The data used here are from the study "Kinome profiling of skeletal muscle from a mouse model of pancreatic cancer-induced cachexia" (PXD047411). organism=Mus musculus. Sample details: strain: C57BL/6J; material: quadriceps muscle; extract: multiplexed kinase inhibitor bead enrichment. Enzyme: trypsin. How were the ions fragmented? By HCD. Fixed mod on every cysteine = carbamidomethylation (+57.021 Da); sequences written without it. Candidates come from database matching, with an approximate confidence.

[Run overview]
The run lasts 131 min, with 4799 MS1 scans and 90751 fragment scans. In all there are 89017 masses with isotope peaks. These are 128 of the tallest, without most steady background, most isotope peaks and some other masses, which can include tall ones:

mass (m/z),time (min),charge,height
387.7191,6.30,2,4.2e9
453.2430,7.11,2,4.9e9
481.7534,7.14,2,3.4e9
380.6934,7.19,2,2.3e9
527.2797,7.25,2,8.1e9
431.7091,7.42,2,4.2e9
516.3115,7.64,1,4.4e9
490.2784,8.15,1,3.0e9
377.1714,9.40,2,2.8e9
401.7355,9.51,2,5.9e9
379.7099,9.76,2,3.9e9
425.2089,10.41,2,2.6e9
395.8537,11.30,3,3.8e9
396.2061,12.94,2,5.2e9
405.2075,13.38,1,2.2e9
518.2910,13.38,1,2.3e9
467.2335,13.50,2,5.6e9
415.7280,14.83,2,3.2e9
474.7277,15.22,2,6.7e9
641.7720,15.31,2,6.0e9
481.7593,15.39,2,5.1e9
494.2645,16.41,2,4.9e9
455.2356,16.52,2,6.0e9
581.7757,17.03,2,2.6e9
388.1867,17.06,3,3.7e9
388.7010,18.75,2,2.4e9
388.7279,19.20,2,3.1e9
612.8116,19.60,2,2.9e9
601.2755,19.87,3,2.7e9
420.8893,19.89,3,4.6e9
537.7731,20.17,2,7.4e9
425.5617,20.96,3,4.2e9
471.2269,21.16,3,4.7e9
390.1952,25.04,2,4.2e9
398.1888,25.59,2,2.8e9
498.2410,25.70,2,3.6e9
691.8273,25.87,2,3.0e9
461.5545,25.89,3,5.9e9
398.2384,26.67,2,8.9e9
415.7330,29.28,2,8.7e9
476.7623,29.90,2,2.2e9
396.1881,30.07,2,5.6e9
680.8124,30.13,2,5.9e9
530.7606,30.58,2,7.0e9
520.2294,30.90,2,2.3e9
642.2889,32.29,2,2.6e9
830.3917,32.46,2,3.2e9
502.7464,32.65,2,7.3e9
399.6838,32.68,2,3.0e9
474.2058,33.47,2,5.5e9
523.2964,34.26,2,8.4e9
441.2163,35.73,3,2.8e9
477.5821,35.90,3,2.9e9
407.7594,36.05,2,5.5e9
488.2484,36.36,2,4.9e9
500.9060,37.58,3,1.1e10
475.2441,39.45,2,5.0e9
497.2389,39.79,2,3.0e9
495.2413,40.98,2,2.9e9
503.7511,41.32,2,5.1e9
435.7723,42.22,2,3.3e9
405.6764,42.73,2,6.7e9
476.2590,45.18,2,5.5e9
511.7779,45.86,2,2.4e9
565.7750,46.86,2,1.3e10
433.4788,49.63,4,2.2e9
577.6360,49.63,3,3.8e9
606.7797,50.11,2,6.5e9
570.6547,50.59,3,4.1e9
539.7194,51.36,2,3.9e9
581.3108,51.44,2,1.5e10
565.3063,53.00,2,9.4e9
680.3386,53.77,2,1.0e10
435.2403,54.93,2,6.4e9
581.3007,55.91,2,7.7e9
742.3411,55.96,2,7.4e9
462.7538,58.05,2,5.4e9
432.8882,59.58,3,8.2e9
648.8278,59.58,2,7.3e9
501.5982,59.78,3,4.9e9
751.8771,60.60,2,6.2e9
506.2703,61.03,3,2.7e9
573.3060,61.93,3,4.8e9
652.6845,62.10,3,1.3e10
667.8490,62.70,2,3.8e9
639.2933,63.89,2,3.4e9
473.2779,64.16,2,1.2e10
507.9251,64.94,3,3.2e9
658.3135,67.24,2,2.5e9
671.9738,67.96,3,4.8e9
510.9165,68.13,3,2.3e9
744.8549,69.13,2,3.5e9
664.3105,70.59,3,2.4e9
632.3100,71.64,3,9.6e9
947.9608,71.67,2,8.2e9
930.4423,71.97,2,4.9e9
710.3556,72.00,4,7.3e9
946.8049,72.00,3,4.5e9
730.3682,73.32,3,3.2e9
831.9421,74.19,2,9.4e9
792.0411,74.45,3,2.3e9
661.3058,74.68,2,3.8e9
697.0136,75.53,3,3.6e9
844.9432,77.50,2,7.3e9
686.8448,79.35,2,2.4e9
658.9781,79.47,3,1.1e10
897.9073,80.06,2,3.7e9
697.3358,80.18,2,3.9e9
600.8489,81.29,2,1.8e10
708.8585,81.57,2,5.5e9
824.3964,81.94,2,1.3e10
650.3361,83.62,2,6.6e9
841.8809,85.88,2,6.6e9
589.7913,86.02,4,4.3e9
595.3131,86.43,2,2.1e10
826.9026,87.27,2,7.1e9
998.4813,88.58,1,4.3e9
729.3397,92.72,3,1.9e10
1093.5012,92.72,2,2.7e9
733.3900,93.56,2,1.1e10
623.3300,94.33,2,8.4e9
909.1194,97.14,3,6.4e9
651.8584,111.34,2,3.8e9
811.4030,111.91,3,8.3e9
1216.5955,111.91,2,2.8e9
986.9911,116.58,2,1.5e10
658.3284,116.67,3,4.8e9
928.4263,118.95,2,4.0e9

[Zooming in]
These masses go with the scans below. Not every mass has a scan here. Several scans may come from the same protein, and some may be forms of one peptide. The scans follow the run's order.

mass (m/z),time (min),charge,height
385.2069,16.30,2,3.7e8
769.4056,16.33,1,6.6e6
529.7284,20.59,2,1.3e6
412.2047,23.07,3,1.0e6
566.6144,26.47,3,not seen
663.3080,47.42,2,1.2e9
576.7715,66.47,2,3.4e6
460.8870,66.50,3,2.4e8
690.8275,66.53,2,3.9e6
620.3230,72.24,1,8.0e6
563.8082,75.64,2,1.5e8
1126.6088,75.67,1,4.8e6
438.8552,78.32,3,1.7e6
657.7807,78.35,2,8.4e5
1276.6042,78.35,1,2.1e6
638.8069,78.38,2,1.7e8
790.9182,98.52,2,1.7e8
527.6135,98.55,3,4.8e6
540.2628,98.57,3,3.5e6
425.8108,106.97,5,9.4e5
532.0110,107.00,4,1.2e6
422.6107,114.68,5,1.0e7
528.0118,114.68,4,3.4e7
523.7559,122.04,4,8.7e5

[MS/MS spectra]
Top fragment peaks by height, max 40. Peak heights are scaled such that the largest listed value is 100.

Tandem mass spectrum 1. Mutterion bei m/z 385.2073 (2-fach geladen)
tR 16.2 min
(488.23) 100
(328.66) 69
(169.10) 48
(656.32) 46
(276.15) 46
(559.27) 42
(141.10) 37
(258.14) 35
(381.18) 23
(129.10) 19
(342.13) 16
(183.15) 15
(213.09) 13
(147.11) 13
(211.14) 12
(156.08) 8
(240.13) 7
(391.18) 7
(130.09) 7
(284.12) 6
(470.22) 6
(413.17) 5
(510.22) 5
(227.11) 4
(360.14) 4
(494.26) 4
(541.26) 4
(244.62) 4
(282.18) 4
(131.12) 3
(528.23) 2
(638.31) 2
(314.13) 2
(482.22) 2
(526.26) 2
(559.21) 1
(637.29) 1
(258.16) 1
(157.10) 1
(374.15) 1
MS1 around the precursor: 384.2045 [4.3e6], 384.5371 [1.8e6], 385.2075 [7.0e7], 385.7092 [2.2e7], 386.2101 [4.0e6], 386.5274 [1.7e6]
Ion assignments: y(1)-H2O (129.10) | y(1)-NH3 (130.09) | int PA-CO (141.10) | y(1) (147.11) | int PA (169.10) | a(2) (183.15) | b(2) (211.14) | int PD (213.09) | y(4)(2+) (244.62) | y(2)-H2O (258.14) | y(2) (276.15) | b(3) (282.18) | int APD (284.12) | y(6)(2+) (328.66) | int PDE (342.13) | y(3)-NH3 (374.15) | int PAPD (381.18) | y(3) (391.18) | int APDE (413.17) | y(4)-H2O (470.22) | y(4) (488.23) | b(5) (494.26) | int PAPDE (510.22) | y(5)-H2O (541.26) | y(5) (559.27) | y(6)-H2O (638.31) | y(6) (656.32)
Peptide: LPAPDEK
Reliability: 0.99
Source protein: Glycogen phosphorylase, muscle form (Pygm, Q9WUB3) (or a close relative)

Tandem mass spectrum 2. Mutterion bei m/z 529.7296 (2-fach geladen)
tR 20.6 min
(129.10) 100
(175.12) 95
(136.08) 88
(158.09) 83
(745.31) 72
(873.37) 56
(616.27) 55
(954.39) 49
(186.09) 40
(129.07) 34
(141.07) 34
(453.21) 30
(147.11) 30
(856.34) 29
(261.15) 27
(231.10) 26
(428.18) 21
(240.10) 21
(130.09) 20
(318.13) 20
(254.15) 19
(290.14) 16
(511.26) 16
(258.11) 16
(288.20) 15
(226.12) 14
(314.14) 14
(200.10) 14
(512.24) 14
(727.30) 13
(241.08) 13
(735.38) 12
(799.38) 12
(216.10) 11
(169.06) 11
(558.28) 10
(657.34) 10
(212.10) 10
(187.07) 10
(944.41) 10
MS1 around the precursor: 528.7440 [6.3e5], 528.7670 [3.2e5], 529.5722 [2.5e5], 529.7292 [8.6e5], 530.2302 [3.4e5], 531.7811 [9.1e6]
Ion assignments: imm. Y (136.08) | a(2) (158.09) | b(2)-NH3 (169.06) | y(1) (175.12) | b(2) (186.09) | int AQ (200.10) | int QE-H2O (240.10) | int QE (258.11) | y(2) (290.14) | b(3) (314.14) | y(6)-H2O(2+) (428.18) | y(3) (453.21) | y(4) (616.27) | y(5)-H2O (727.30) | y(5) (745.31) | y(6)-NH3 (856.34) | y(6) (873.37) | y(7) (944.41)
Peptide: NAQEYYDR
Reliability: 0.99
Source protein: Glycogen phosphorylase, muscle form (Pygm, Q9WUB3)

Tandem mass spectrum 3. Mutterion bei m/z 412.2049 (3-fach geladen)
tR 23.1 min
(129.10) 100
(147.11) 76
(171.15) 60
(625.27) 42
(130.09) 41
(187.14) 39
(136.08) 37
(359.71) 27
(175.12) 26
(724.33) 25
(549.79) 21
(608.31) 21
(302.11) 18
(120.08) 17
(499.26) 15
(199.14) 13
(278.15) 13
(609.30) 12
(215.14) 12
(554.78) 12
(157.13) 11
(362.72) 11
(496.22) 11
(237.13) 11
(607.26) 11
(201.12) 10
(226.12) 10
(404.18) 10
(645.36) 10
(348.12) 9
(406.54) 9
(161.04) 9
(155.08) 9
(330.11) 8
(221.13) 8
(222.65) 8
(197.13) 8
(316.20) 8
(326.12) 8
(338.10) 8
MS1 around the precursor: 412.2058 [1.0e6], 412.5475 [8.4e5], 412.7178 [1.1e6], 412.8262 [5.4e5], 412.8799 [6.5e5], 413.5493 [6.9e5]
Ion assignments: no ion series assigned
Peptide: unassigned

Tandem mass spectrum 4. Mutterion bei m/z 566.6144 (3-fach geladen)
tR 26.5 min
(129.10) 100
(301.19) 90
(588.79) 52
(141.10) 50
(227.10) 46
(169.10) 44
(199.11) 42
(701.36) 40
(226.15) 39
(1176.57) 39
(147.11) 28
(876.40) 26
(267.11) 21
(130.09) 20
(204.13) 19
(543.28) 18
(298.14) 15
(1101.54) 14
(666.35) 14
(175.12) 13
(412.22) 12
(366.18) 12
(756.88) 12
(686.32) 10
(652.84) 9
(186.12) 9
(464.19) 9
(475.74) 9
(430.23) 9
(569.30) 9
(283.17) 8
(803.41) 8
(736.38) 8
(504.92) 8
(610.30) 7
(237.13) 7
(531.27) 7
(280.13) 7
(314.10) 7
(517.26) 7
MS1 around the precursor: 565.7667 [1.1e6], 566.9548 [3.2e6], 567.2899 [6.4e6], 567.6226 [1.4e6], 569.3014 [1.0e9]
Ion assignments: no ion series assigned
Peptide: no peptide assigned
Several fragments fit a peptide of similar m/z: APEPKPEFHVHEPGK [z=3] - y(1) (147.11) | b(2) (169.10) | y(2) (204.13) | b(3) (298.14) | y(3) (301.19) | y(4) (430.23) | y(6) (666.35) | y(7) (803.41) | y(10) (1176.57)

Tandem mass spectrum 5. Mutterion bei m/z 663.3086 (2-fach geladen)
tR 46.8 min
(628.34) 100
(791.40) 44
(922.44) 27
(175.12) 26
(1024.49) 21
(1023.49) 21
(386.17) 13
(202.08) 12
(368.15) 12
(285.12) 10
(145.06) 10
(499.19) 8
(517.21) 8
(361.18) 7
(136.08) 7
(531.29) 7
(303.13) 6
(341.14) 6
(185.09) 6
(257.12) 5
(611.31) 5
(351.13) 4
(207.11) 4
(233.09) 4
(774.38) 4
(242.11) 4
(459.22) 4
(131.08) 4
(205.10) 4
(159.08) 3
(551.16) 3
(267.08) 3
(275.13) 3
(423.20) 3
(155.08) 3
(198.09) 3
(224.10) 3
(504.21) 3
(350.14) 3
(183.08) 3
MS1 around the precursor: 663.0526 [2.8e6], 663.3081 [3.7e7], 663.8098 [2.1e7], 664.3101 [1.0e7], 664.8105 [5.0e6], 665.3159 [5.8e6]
Ion assignments: no ion series assigned
Peptide: no reliable match

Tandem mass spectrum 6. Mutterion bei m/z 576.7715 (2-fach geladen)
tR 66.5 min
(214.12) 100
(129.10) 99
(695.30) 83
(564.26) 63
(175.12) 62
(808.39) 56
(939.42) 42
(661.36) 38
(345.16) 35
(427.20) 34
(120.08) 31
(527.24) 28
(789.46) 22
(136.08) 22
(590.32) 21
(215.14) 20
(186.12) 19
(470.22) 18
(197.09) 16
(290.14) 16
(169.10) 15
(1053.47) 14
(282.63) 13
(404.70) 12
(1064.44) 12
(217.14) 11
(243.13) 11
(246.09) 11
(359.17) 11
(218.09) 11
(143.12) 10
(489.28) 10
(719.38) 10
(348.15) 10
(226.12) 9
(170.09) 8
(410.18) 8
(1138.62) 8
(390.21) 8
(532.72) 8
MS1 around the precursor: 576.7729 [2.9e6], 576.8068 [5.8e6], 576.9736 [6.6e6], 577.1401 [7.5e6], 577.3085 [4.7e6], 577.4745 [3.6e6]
Ion assignments: y(1) (175.12) | a(2) (186.12) | b(2)-NH3 (197.09) | b(2) (214.12) | int NM-CO (218.09) | int NM (246.09) | y(4)(2+) (282.63) | y(2) (290.14) | b(3) (345.16) | y(5)(2+) (348.15) | int NML (359.17) | y(6)(2+) (404.70) | y(3)-NH3 (410.18) | y(3) (427.20) | y(7)(2+) (470.22) | y(8)(2+) (527.24) | y(4) (564.26) | y(5) (695.30) | y(6) (808.39) | y(7) (939.42) | y(8) (1053.47)
Peptide: VNMLMHHDR
Reliability: 0.99
Source protein: Glycogen phosphorylase, muscle form (Pygm, Q9WUB3)

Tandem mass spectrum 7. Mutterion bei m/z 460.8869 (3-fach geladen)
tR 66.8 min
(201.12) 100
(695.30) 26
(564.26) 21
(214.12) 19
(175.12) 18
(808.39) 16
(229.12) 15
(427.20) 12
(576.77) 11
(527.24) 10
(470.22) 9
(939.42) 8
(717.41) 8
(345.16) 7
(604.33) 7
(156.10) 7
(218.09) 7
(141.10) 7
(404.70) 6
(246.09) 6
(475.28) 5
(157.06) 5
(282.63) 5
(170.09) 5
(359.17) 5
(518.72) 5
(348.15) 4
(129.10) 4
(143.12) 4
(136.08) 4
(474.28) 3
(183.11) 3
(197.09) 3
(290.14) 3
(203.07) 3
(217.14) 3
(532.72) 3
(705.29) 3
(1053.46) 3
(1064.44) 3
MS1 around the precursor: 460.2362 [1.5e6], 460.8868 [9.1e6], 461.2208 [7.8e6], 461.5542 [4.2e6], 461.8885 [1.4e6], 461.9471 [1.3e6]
Against scan 6, the neutral mass is about 228.11 Da heavier. The two peak together, so the shorter may have broken off the longer in the ion source. Recurring here: scan 6's y(5), y(5)(2+), y(6), y(6)(2+), y(7), y(7)(2+), y(8) and y(8)(2+).
Ion assignments: y(1) (175.12) | a(2) (201.12) | int VN (214.12) | int NM-CO (218.09) | b(2) (229.12) | int NM (246.09) | y(4)(2+) (282.63) | y(2) (290.14) | int VNM (345.16) | y(5)(2+) (348.15) | int NML (359.17) | y(6)(2+) (404.70) | y(3) (427.20) | y(7)(2+) (470.22) | y(8)-NH3(2+) (518.72) | y(8)(2+) (527.24) | y(4) (564.26) | y(9)(2+) (576.77) | y(5) (695.30) | y(6) (808.39) | y(7) (939.42) | y(8) (1053.46)
Peptide: DIVNMLMHHDR
Reliability: 0.99
Source protein: Glycogen phosphorylase, muscle form (Pygm, Q9WUB3)

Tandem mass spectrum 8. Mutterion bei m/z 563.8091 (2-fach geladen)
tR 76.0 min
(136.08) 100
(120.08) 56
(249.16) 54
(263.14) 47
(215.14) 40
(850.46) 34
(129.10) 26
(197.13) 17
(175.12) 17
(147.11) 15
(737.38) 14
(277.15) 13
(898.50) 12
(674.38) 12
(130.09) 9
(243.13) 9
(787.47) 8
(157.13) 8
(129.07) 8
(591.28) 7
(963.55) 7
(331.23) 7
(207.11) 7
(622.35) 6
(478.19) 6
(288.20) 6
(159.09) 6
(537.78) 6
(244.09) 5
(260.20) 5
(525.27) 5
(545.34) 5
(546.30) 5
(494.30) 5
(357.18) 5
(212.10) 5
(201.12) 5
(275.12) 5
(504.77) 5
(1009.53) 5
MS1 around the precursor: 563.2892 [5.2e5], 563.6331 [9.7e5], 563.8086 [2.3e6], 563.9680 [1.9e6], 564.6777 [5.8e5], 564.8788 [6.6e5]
Ion assignments: y(1)-H2O (129.10) | y(1)-NH3 (130.09) | imm. Y (136.08) | y(1) (147.11) | int DQ (244.09) | a(2) (249.16) | y(2) (260.20) | b(2) (277.15) | y(3) (331.23) | int LDQ (357.18) | int DQYA (478.19) | y(4) (494.30) | y(5) (622.35) | y(6) (737.38) | y(7) (850.46) | y(8) (963.55)
Peptide: YLLDQYALK
Reliability: 0.99
Source protein: Myomesin 2 (Myom2, Q14BI5)

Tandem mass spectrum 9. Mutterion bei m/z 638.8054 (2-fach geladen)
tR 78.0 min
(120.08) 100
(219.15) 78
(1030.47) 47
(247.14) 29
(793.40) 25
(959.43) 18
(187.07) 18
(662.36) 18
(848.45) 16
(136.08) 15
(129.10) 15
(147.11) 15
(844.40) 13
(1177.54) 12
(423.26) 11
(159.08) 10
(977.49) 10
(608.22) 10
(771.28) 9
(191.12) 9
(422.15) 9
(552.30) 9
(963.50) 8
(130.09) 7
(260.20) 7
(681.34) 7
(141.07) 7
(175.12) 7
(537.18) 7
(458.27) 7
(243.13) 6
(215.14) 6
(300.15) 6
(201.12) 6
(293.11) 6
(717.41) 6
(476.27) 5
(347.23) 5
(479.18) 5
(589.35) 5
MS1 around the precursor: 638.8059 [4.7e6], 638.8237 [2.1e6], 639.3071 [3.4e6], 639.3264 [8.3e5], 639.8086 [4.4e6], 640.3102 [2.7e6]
Ion assignments: imm. F (120.08) | y(1)-H2O (129.10) | y(1)-NH3 (130.09) | imm. Y (136.08) | y(1) (147.11) | a(2) (219.15) | b(2) (247.14) | y(2) (260.20) | int YE (293.11) | int YEE (422.15) | y(3) (423.26) | int ADYE (479.18) | int DYEE (537.18) | y(4) (552.30) | y(5) (681.34) | y(6) (844.40) | y(7) (959.43) | y(8) (1030.47) | y(9) (1177.54)
Peptide: VFADYEEYIK
Reliability: 0.99
Source protein: Glycogen phosphorylase, muscle form (Pygm, Q9WUB3)
Probable second peptide in the scan: ADLEMQIESLK [z=2] - b(2) (187.07) | b(3) (300.15) | y(3) (347.23) | y(4) (476.27) | y(5) (589.35) | y(6) (717.41) | y(7) (848.45) | y(8) (977.49)

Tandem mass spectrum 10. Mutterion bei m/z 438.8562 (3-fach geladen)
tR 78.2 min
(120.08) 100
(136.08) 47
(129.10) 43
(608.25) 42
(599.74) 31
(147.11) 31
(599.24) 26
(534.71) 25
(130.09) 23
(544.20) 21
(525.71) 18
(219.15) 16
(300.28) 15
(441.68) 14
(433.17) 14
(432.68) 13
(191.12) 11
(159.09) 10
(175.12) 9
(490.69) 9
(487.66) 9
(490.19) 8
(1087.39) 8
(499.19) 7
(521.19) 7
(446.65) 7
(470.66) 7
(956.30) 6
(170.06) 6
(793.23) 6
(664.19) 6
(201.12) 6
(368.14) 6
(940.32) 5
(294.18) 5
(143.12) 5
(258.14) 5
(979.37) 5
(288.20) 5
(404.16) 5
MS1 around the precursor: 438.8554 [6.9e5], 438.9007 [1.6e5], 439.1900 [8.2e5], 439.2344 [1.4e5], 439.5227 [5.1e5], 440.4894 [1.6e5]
Ion assignments: imm. F (120.08) | y(1)-H2O (129.10) | y(1)-NH3 (130.09) | imm. Y (136.08) | y(1) (147.11) | a(2) (219.15) | y(6)-H2O(2+) (432.68) | y(6)-NH3(2+) (433.17) | y(6)(2+) (441.68) | y(7)-H2O(2+) (490.19) | y(7)-NH3(2+) (490.69) | y(7)(2+) (499.19) | y(8)-H2O(2+) (525.71) | y(8)(2+) (534.71) | y(9)-H2O(2+) (599.24) | y(9)-H2O(2+)+i (599.74) | y(9)(2+) (608.25) | y(7)-H2O (979.37)
Peptide: VFADYEEYIK with a calcium ion in place of two protons (+37.947 Da) (unlocalised)
Reliability: 0.90
Source protein: Glycogen phosphorylase, muscle form (Pygm, Q9WUB3)

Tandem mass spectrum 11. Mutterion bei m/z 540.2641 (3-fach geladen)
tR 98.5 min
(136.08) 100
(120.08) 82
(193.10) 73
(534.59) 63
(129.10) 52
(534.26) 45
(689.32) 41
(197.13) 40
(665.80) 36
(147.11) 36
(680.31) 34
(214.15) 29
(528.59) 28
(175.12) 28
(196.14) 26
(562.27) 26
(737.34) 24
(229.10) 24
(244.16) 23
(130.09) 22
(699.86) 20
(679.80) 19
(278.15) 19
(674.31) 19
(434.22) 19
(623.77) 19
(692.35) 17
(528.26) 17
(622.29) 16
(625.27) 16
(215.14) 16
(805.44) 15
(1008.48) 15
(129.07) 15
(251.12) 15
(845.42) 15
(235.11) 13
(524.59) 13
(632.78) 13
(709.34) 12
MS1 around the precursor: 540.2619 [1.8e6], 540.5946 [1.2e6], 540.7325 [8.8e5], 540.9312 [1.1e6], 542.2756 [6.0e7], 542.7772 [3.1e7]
Ion assignments: no ion series assigned
Peptide: none found

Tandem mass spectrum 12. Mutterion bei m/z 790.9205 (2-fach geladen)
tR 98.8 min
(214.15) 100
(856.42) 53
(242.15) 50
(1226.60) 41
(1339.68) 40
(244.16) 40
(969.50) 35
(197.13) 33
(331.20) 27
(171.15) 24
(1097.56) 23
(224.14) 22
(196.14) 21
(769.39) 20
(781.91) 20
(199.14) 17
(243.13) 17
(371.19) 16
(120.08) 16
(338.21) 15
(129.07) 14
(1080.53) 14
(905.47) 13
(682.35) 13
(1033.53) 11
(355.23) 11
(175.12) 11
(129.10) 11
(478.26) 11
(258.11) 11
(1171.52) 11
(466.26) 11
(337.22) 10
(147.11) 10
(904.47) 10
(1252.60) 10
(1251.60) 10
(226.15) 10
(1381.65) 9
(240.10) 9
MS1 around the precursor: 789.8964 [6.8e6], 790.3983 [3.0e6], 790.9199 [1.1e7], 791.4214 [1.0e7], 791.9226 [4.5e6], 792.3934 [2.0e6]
Ion assignments: imm. F (120.08) | y(1)-H2O (129.10) | y(1) (147.11) | a(2) (214.15) | b(2)-H2O (224.14) | y(2)-H2O (226.15) | int EQ-H2O (240.10) | b(2) (242.15) | int IE (243.13) | y(2) (244.16) | int EQ (258.11) | y(3) (331.20) | b(3)-H2O (337.22) | b(3)-NH3 (338.21) | b(3) (355.23) | int IEQ (371.19) | b(4)-H2O (466.26) | y(4) (478.26) | y(6) (682.35) | y(7) (769.39) | precursor-H2O(2+) (781.91) | y(8) (856.42) | y(9) (969.50) | y(10)-NH3 (1080.53) | y(10) (1097.56) | y(11) (1226.60) | y(12) (1339.68)
Peptide: QIIEQLSSGFFSPK
Reliability: 0.99
Source protein: Glycogen phosphorylase, muscle form (Pygm, Q9WUB3)

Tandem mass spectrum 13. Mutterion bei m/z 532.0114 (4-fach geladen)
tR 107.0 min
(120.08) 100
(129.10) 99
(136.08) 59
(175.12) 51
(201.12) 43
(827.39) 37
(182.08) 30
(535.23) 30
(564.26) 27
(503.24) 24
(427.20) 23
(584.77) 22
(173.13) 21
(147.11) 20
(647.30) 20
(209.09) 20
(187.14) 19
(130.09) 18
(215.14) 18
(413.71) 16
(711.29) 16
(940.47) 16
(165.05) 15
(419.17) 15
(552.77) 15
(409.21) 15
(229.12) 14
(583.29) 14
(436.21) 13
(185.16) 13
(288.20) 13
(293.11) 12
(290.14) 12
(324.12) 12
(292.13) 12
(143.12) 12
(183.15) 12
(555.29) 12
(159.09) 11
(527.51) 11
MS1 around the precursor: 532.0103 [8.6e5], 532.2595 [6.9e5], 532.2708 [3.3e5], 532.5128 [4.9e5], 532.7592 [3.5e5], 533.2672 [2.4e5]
Against scan 7, this peptide measures about 744.38 Da heavier. Recurring here: scan 7's y(1), y(2), y(3) and y(4).
Ion assignments: imm. F (120.08) | y(1) (175.12) | int DL-CO (201.12) | b(2)-NH3 (209.09) | int DL (229.12) | y(2) (290.14) | b(3)-NH3 (324.12) | b(7)-H2O(2+) (413.71) | y(3) (427.20) | b(4)-H2O (436.21) | y(8)-CH4SO(2+) (503.24) | precursor-H2O(4+) (527.51) | y(8)(2+) (535.23) | y(9)-CH4SO(2+) (552.77) | y(4) (564.26) | b(5)-H2O (583.29) | y(9)(2+) (584.77) | y(5)-CH4SO (647.30) | y(5) (711.29) | b(7)-NH3 (827.39) | b(8)-NH3 (940.47)
Peptide: QPDLFKDIVNMLM[Oxidation]HHDR
Reliability: 0.80
Close rivals: QPDLFKDIVNM[Oxidation]LMHHDR 0.10
The fragments leave the site open.
Source protein: Glycogen phosphorylase, muscle form (Pygm, Q9WUB3)

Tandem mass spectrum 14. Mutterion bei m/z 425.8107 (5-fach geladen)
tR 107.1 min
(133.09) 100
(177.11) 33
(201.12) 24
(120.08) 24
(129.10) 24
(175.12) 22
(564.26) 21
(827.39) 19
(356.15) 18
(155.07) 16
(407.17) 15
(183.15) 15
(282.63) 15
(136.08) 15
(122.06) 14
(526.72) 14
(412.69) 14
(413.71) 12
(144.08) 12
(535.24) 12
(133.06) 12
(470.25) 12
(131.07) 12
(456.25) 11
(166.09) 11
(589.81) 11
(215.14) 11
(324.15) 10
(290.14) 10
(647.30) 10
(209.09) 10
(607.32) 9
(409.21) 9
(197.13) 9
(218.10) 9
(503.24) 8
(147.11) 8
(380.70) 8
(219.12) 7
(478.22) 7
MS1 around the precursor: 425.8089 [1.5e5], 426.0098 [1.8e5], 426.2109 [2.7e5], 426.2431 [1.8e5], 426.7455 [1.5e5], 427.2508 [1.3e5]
Against scan 7, the neutral mass is about 744.38 Da heavier. Shared peaks include scan 7's y(1), y(2), y(4) and y(4)(2+).
Ion assignments: imm. F (120.08) | y(1) (175.12) | b(2)-NH3 (209.09) | y(4)(2+) (282.63) | y(2) (290.14) | y(5)-CH4SO(2+) (324.15) | y(5)(2+) (356.15) | y(6)-CH4SO(2+) (380.70) | y(6)(2+) (412.69) | b(7)-H2O(2+) (413.71) | b(8)-H2O(2+) (470.25) | y(7)(2+) (478.22) | y(8)-CH4SO(2+) (503.24) | y(8)-NH3(2+) (526.72) | y(8)(2+) (535.24) | y(4) (564.26) | y(5)-CH4SO (647.30) | b(7)-NH3 (827.39)
Peptide: QPDLFKDIVNMLM[Oxidation]HHDR
Reliability: 0.85
Source protein: Glycogen phosphorylase, muscle form (Pygm, Q9WUB3)

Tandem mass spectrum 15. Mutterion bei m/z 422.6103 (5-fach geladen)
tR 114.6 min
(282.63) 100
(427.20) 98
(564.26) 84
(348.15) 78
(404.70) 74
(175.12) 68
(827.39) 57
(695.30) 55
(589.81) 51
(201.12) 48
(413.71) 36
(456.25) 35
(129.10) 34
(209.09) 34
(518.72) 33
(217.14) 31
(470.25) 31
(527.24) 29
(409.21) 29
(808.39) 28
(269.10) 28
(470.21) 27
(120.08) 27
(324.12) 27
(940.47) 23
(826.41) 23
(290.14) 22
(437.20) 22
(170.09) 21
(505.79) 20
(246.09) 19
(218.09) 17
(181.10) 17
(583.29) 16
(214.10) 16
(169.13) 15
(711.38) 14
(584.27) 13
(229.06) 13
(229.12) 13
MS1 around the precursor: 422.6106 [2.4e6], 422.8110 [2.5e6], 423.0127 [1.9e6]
Against scan 14, the neutral mass is about 16.00 Da lighter. Recurring here: that scan's y(1), y(2), y(4) and y(4)(2+). Moved by the same mass, divided by the ion's charge: scan 14's y(5)(2+) to 348.15, y(6)(2+) to 404.70, y(7)(2+) to 470.21, y(8)(2+) to 527.24.
Ion assignments: imm. F (120.08) | y(1) (175.12) | int DL-CO (201.12) | b(2)-NH3 (209.09) | y(3)(2+) (214.10) | int NM-CO (218.09) | int DL (229.12) | int NM (246.09) | int MH (269.10) | y(4)(2+) (282.63) | y(2) (290.14) | b(3)-NH3 (324.12) | y(5)(2+) (348.15) | y(6)(2+) (404.70) | b(7)-H2O(2+) (413.71) | y(3) (427.20) | b(4)-NH3 (437.20) | y(7)(2+) (470.21) | b(8)-H2O(2+) (470.25) | y(8)-NH3(2+) (518.72) | y(8)(2+) (527.24) | y(4) (564.26) | b(5)-H2O (583.29) | b(5)-NH3 (584.27) | y(5) (695.30) | b(6)-H2O (711.38) | y(6) (808.39) | b(7)-H2O (826.41) | b(7)-NH3 (827.39) | b(8)-NH3 (940.47)
Peptide: QPDLFKDIVNMLMHHDR
Reliability: 0.99
Source protein: Glycogen phosphorylase, muscle form (Pygm, Q9WUB3)

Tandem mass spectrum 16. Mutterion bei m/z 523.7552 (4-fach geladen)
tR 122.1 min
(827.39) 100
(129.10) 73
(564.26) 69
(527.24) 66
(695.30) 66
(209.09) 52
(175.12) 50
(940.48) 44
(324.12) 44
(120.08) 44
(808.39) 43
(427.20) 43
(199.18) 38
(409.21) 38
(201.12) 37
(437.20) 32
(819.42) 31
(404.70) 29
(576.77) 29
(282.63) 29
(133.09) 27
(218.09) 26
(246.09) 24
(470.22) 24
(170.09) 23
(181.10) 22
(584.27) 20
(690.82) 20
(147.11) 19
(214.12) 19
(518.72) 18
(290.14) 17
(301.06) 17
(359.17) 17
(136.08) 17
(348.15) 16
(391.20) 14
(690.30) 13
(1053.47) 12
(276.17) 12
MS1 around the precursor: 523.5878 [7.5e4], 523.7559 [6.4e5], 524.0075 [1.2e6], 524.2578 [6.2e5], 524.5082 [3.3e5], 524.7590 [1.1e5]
Against scan 15, this peptide measures about 17.02 Da lighter. Shared peaks include scan 15's y(4), y(4)(2+), y(5), y(5)(2+), y(6), y(6)(2+), y(7)(2+) and y(8)(2+).
Ion assignments: imm. F (120.08) | y(1) (175.12) | a(2) (181.10) | b(2) (209.09) | int VN (214.12) | int NM-CO (218.09) | int NM (246.09) | int FK (276.17) | y(4)(2+) (282.63) | y(2) (290.14) | b(3) (324.12) | y(5)(2+) (348.15) | int NML (359.17) | int FKD (391.20) | y(6)(2+) (404.70) | a(4) (409.21) | y(3) (427.20) | b(4) (437.20) | y(7)(2+) (470.22) | y(8)-NH3(2+) (518.72) | y(8)(2+) (527.24) | y(4) (564.26) | y(9)(2+) (576.77) | b(5) (584.27) | y(11)(2+) (690.82) | y(5) (695.30) | y(6) (808.39) | b(7) (827.39) | b(8) (940.48) | y(8) (1053.47)
Peptide: [Gln->pyro-Glu]-QPDLFKDIVNMLMHHDR
Reliability: 0.99
Source protein: Glycogen phosphorylase, muscle form (Pygm, Q9WUB3)

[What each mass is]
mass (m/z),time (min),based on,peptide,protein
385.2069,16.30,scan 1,LPAPDEK,Pygm (or a close relative)
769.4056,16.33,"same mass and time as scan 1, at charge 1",LPAPDEK,Pygm (or a close relative)
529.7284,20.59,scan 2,NAQEYYDR,Pygm
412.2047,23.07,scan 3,unlabelled,-
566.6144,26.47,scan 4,unlabelled,-
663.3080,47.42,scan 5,unlabelled,-
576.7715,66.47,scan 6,VNMLMHHDR,Pygm
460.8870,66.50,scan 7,DIVNMLMHHDR,Pygm
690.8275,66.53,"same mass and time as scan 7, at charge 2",DIVNMLMHHDR,Pygm
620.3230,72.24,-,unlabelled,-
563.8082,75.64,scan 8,YLLDQYALK,Myom2
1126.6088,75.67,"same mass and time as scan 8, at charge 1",YLLDQYALK,Myom2
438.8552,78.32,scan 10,VFADYEEYIK with a calcium ion in place of two protons (+37.947 Da) (unlocalised),Pygm
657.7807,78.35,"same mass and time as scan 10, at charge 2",VFADYEEYIK with a calcium ion in place of two protons (+37.947 Da) (unlocalised),Pygm
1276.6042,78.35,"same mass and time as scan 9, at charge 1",VFADYEEYIK,Pygm
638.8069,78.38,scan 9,VFADYEEYIK,Pygm
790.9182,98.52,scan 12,QIIEQLSSGFFSPK,Pygm
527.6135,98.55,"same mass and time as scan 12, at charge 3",QIIEQLSSGFFSPK,Pygm
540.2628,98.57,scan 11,unlabelled,-
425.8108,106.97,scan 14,QPDLFKDIVNMLM[Oxidation]HHDR,Pygm
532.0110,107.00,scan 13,QPDLFKDIVNMLM[Oxidation]HHDR (site uncertain),Pygm
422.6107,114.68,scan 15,QPDLFKDIVNMLMHHDR,Pygm
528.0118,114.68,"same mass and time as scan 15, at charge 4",QPDLFKDIVNMLMHHDR,Pygm
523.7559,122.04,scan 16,[Gln->pyro-Glu]-QPDLFKDIVNMLMHHDR,Pygm

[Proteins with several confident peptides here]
- Scans 1, 2, 6, 7, 9, 10, 12, 13, 14, 15 and 16: 7 peptides of Glycogen phosphorylase, muscle form (Pygm, Q9WUB3). These scans cover residues 728-735, 741-771, 774-783 and 835-841 of its 842 residues. 1 of the peptides could also come from a close relative.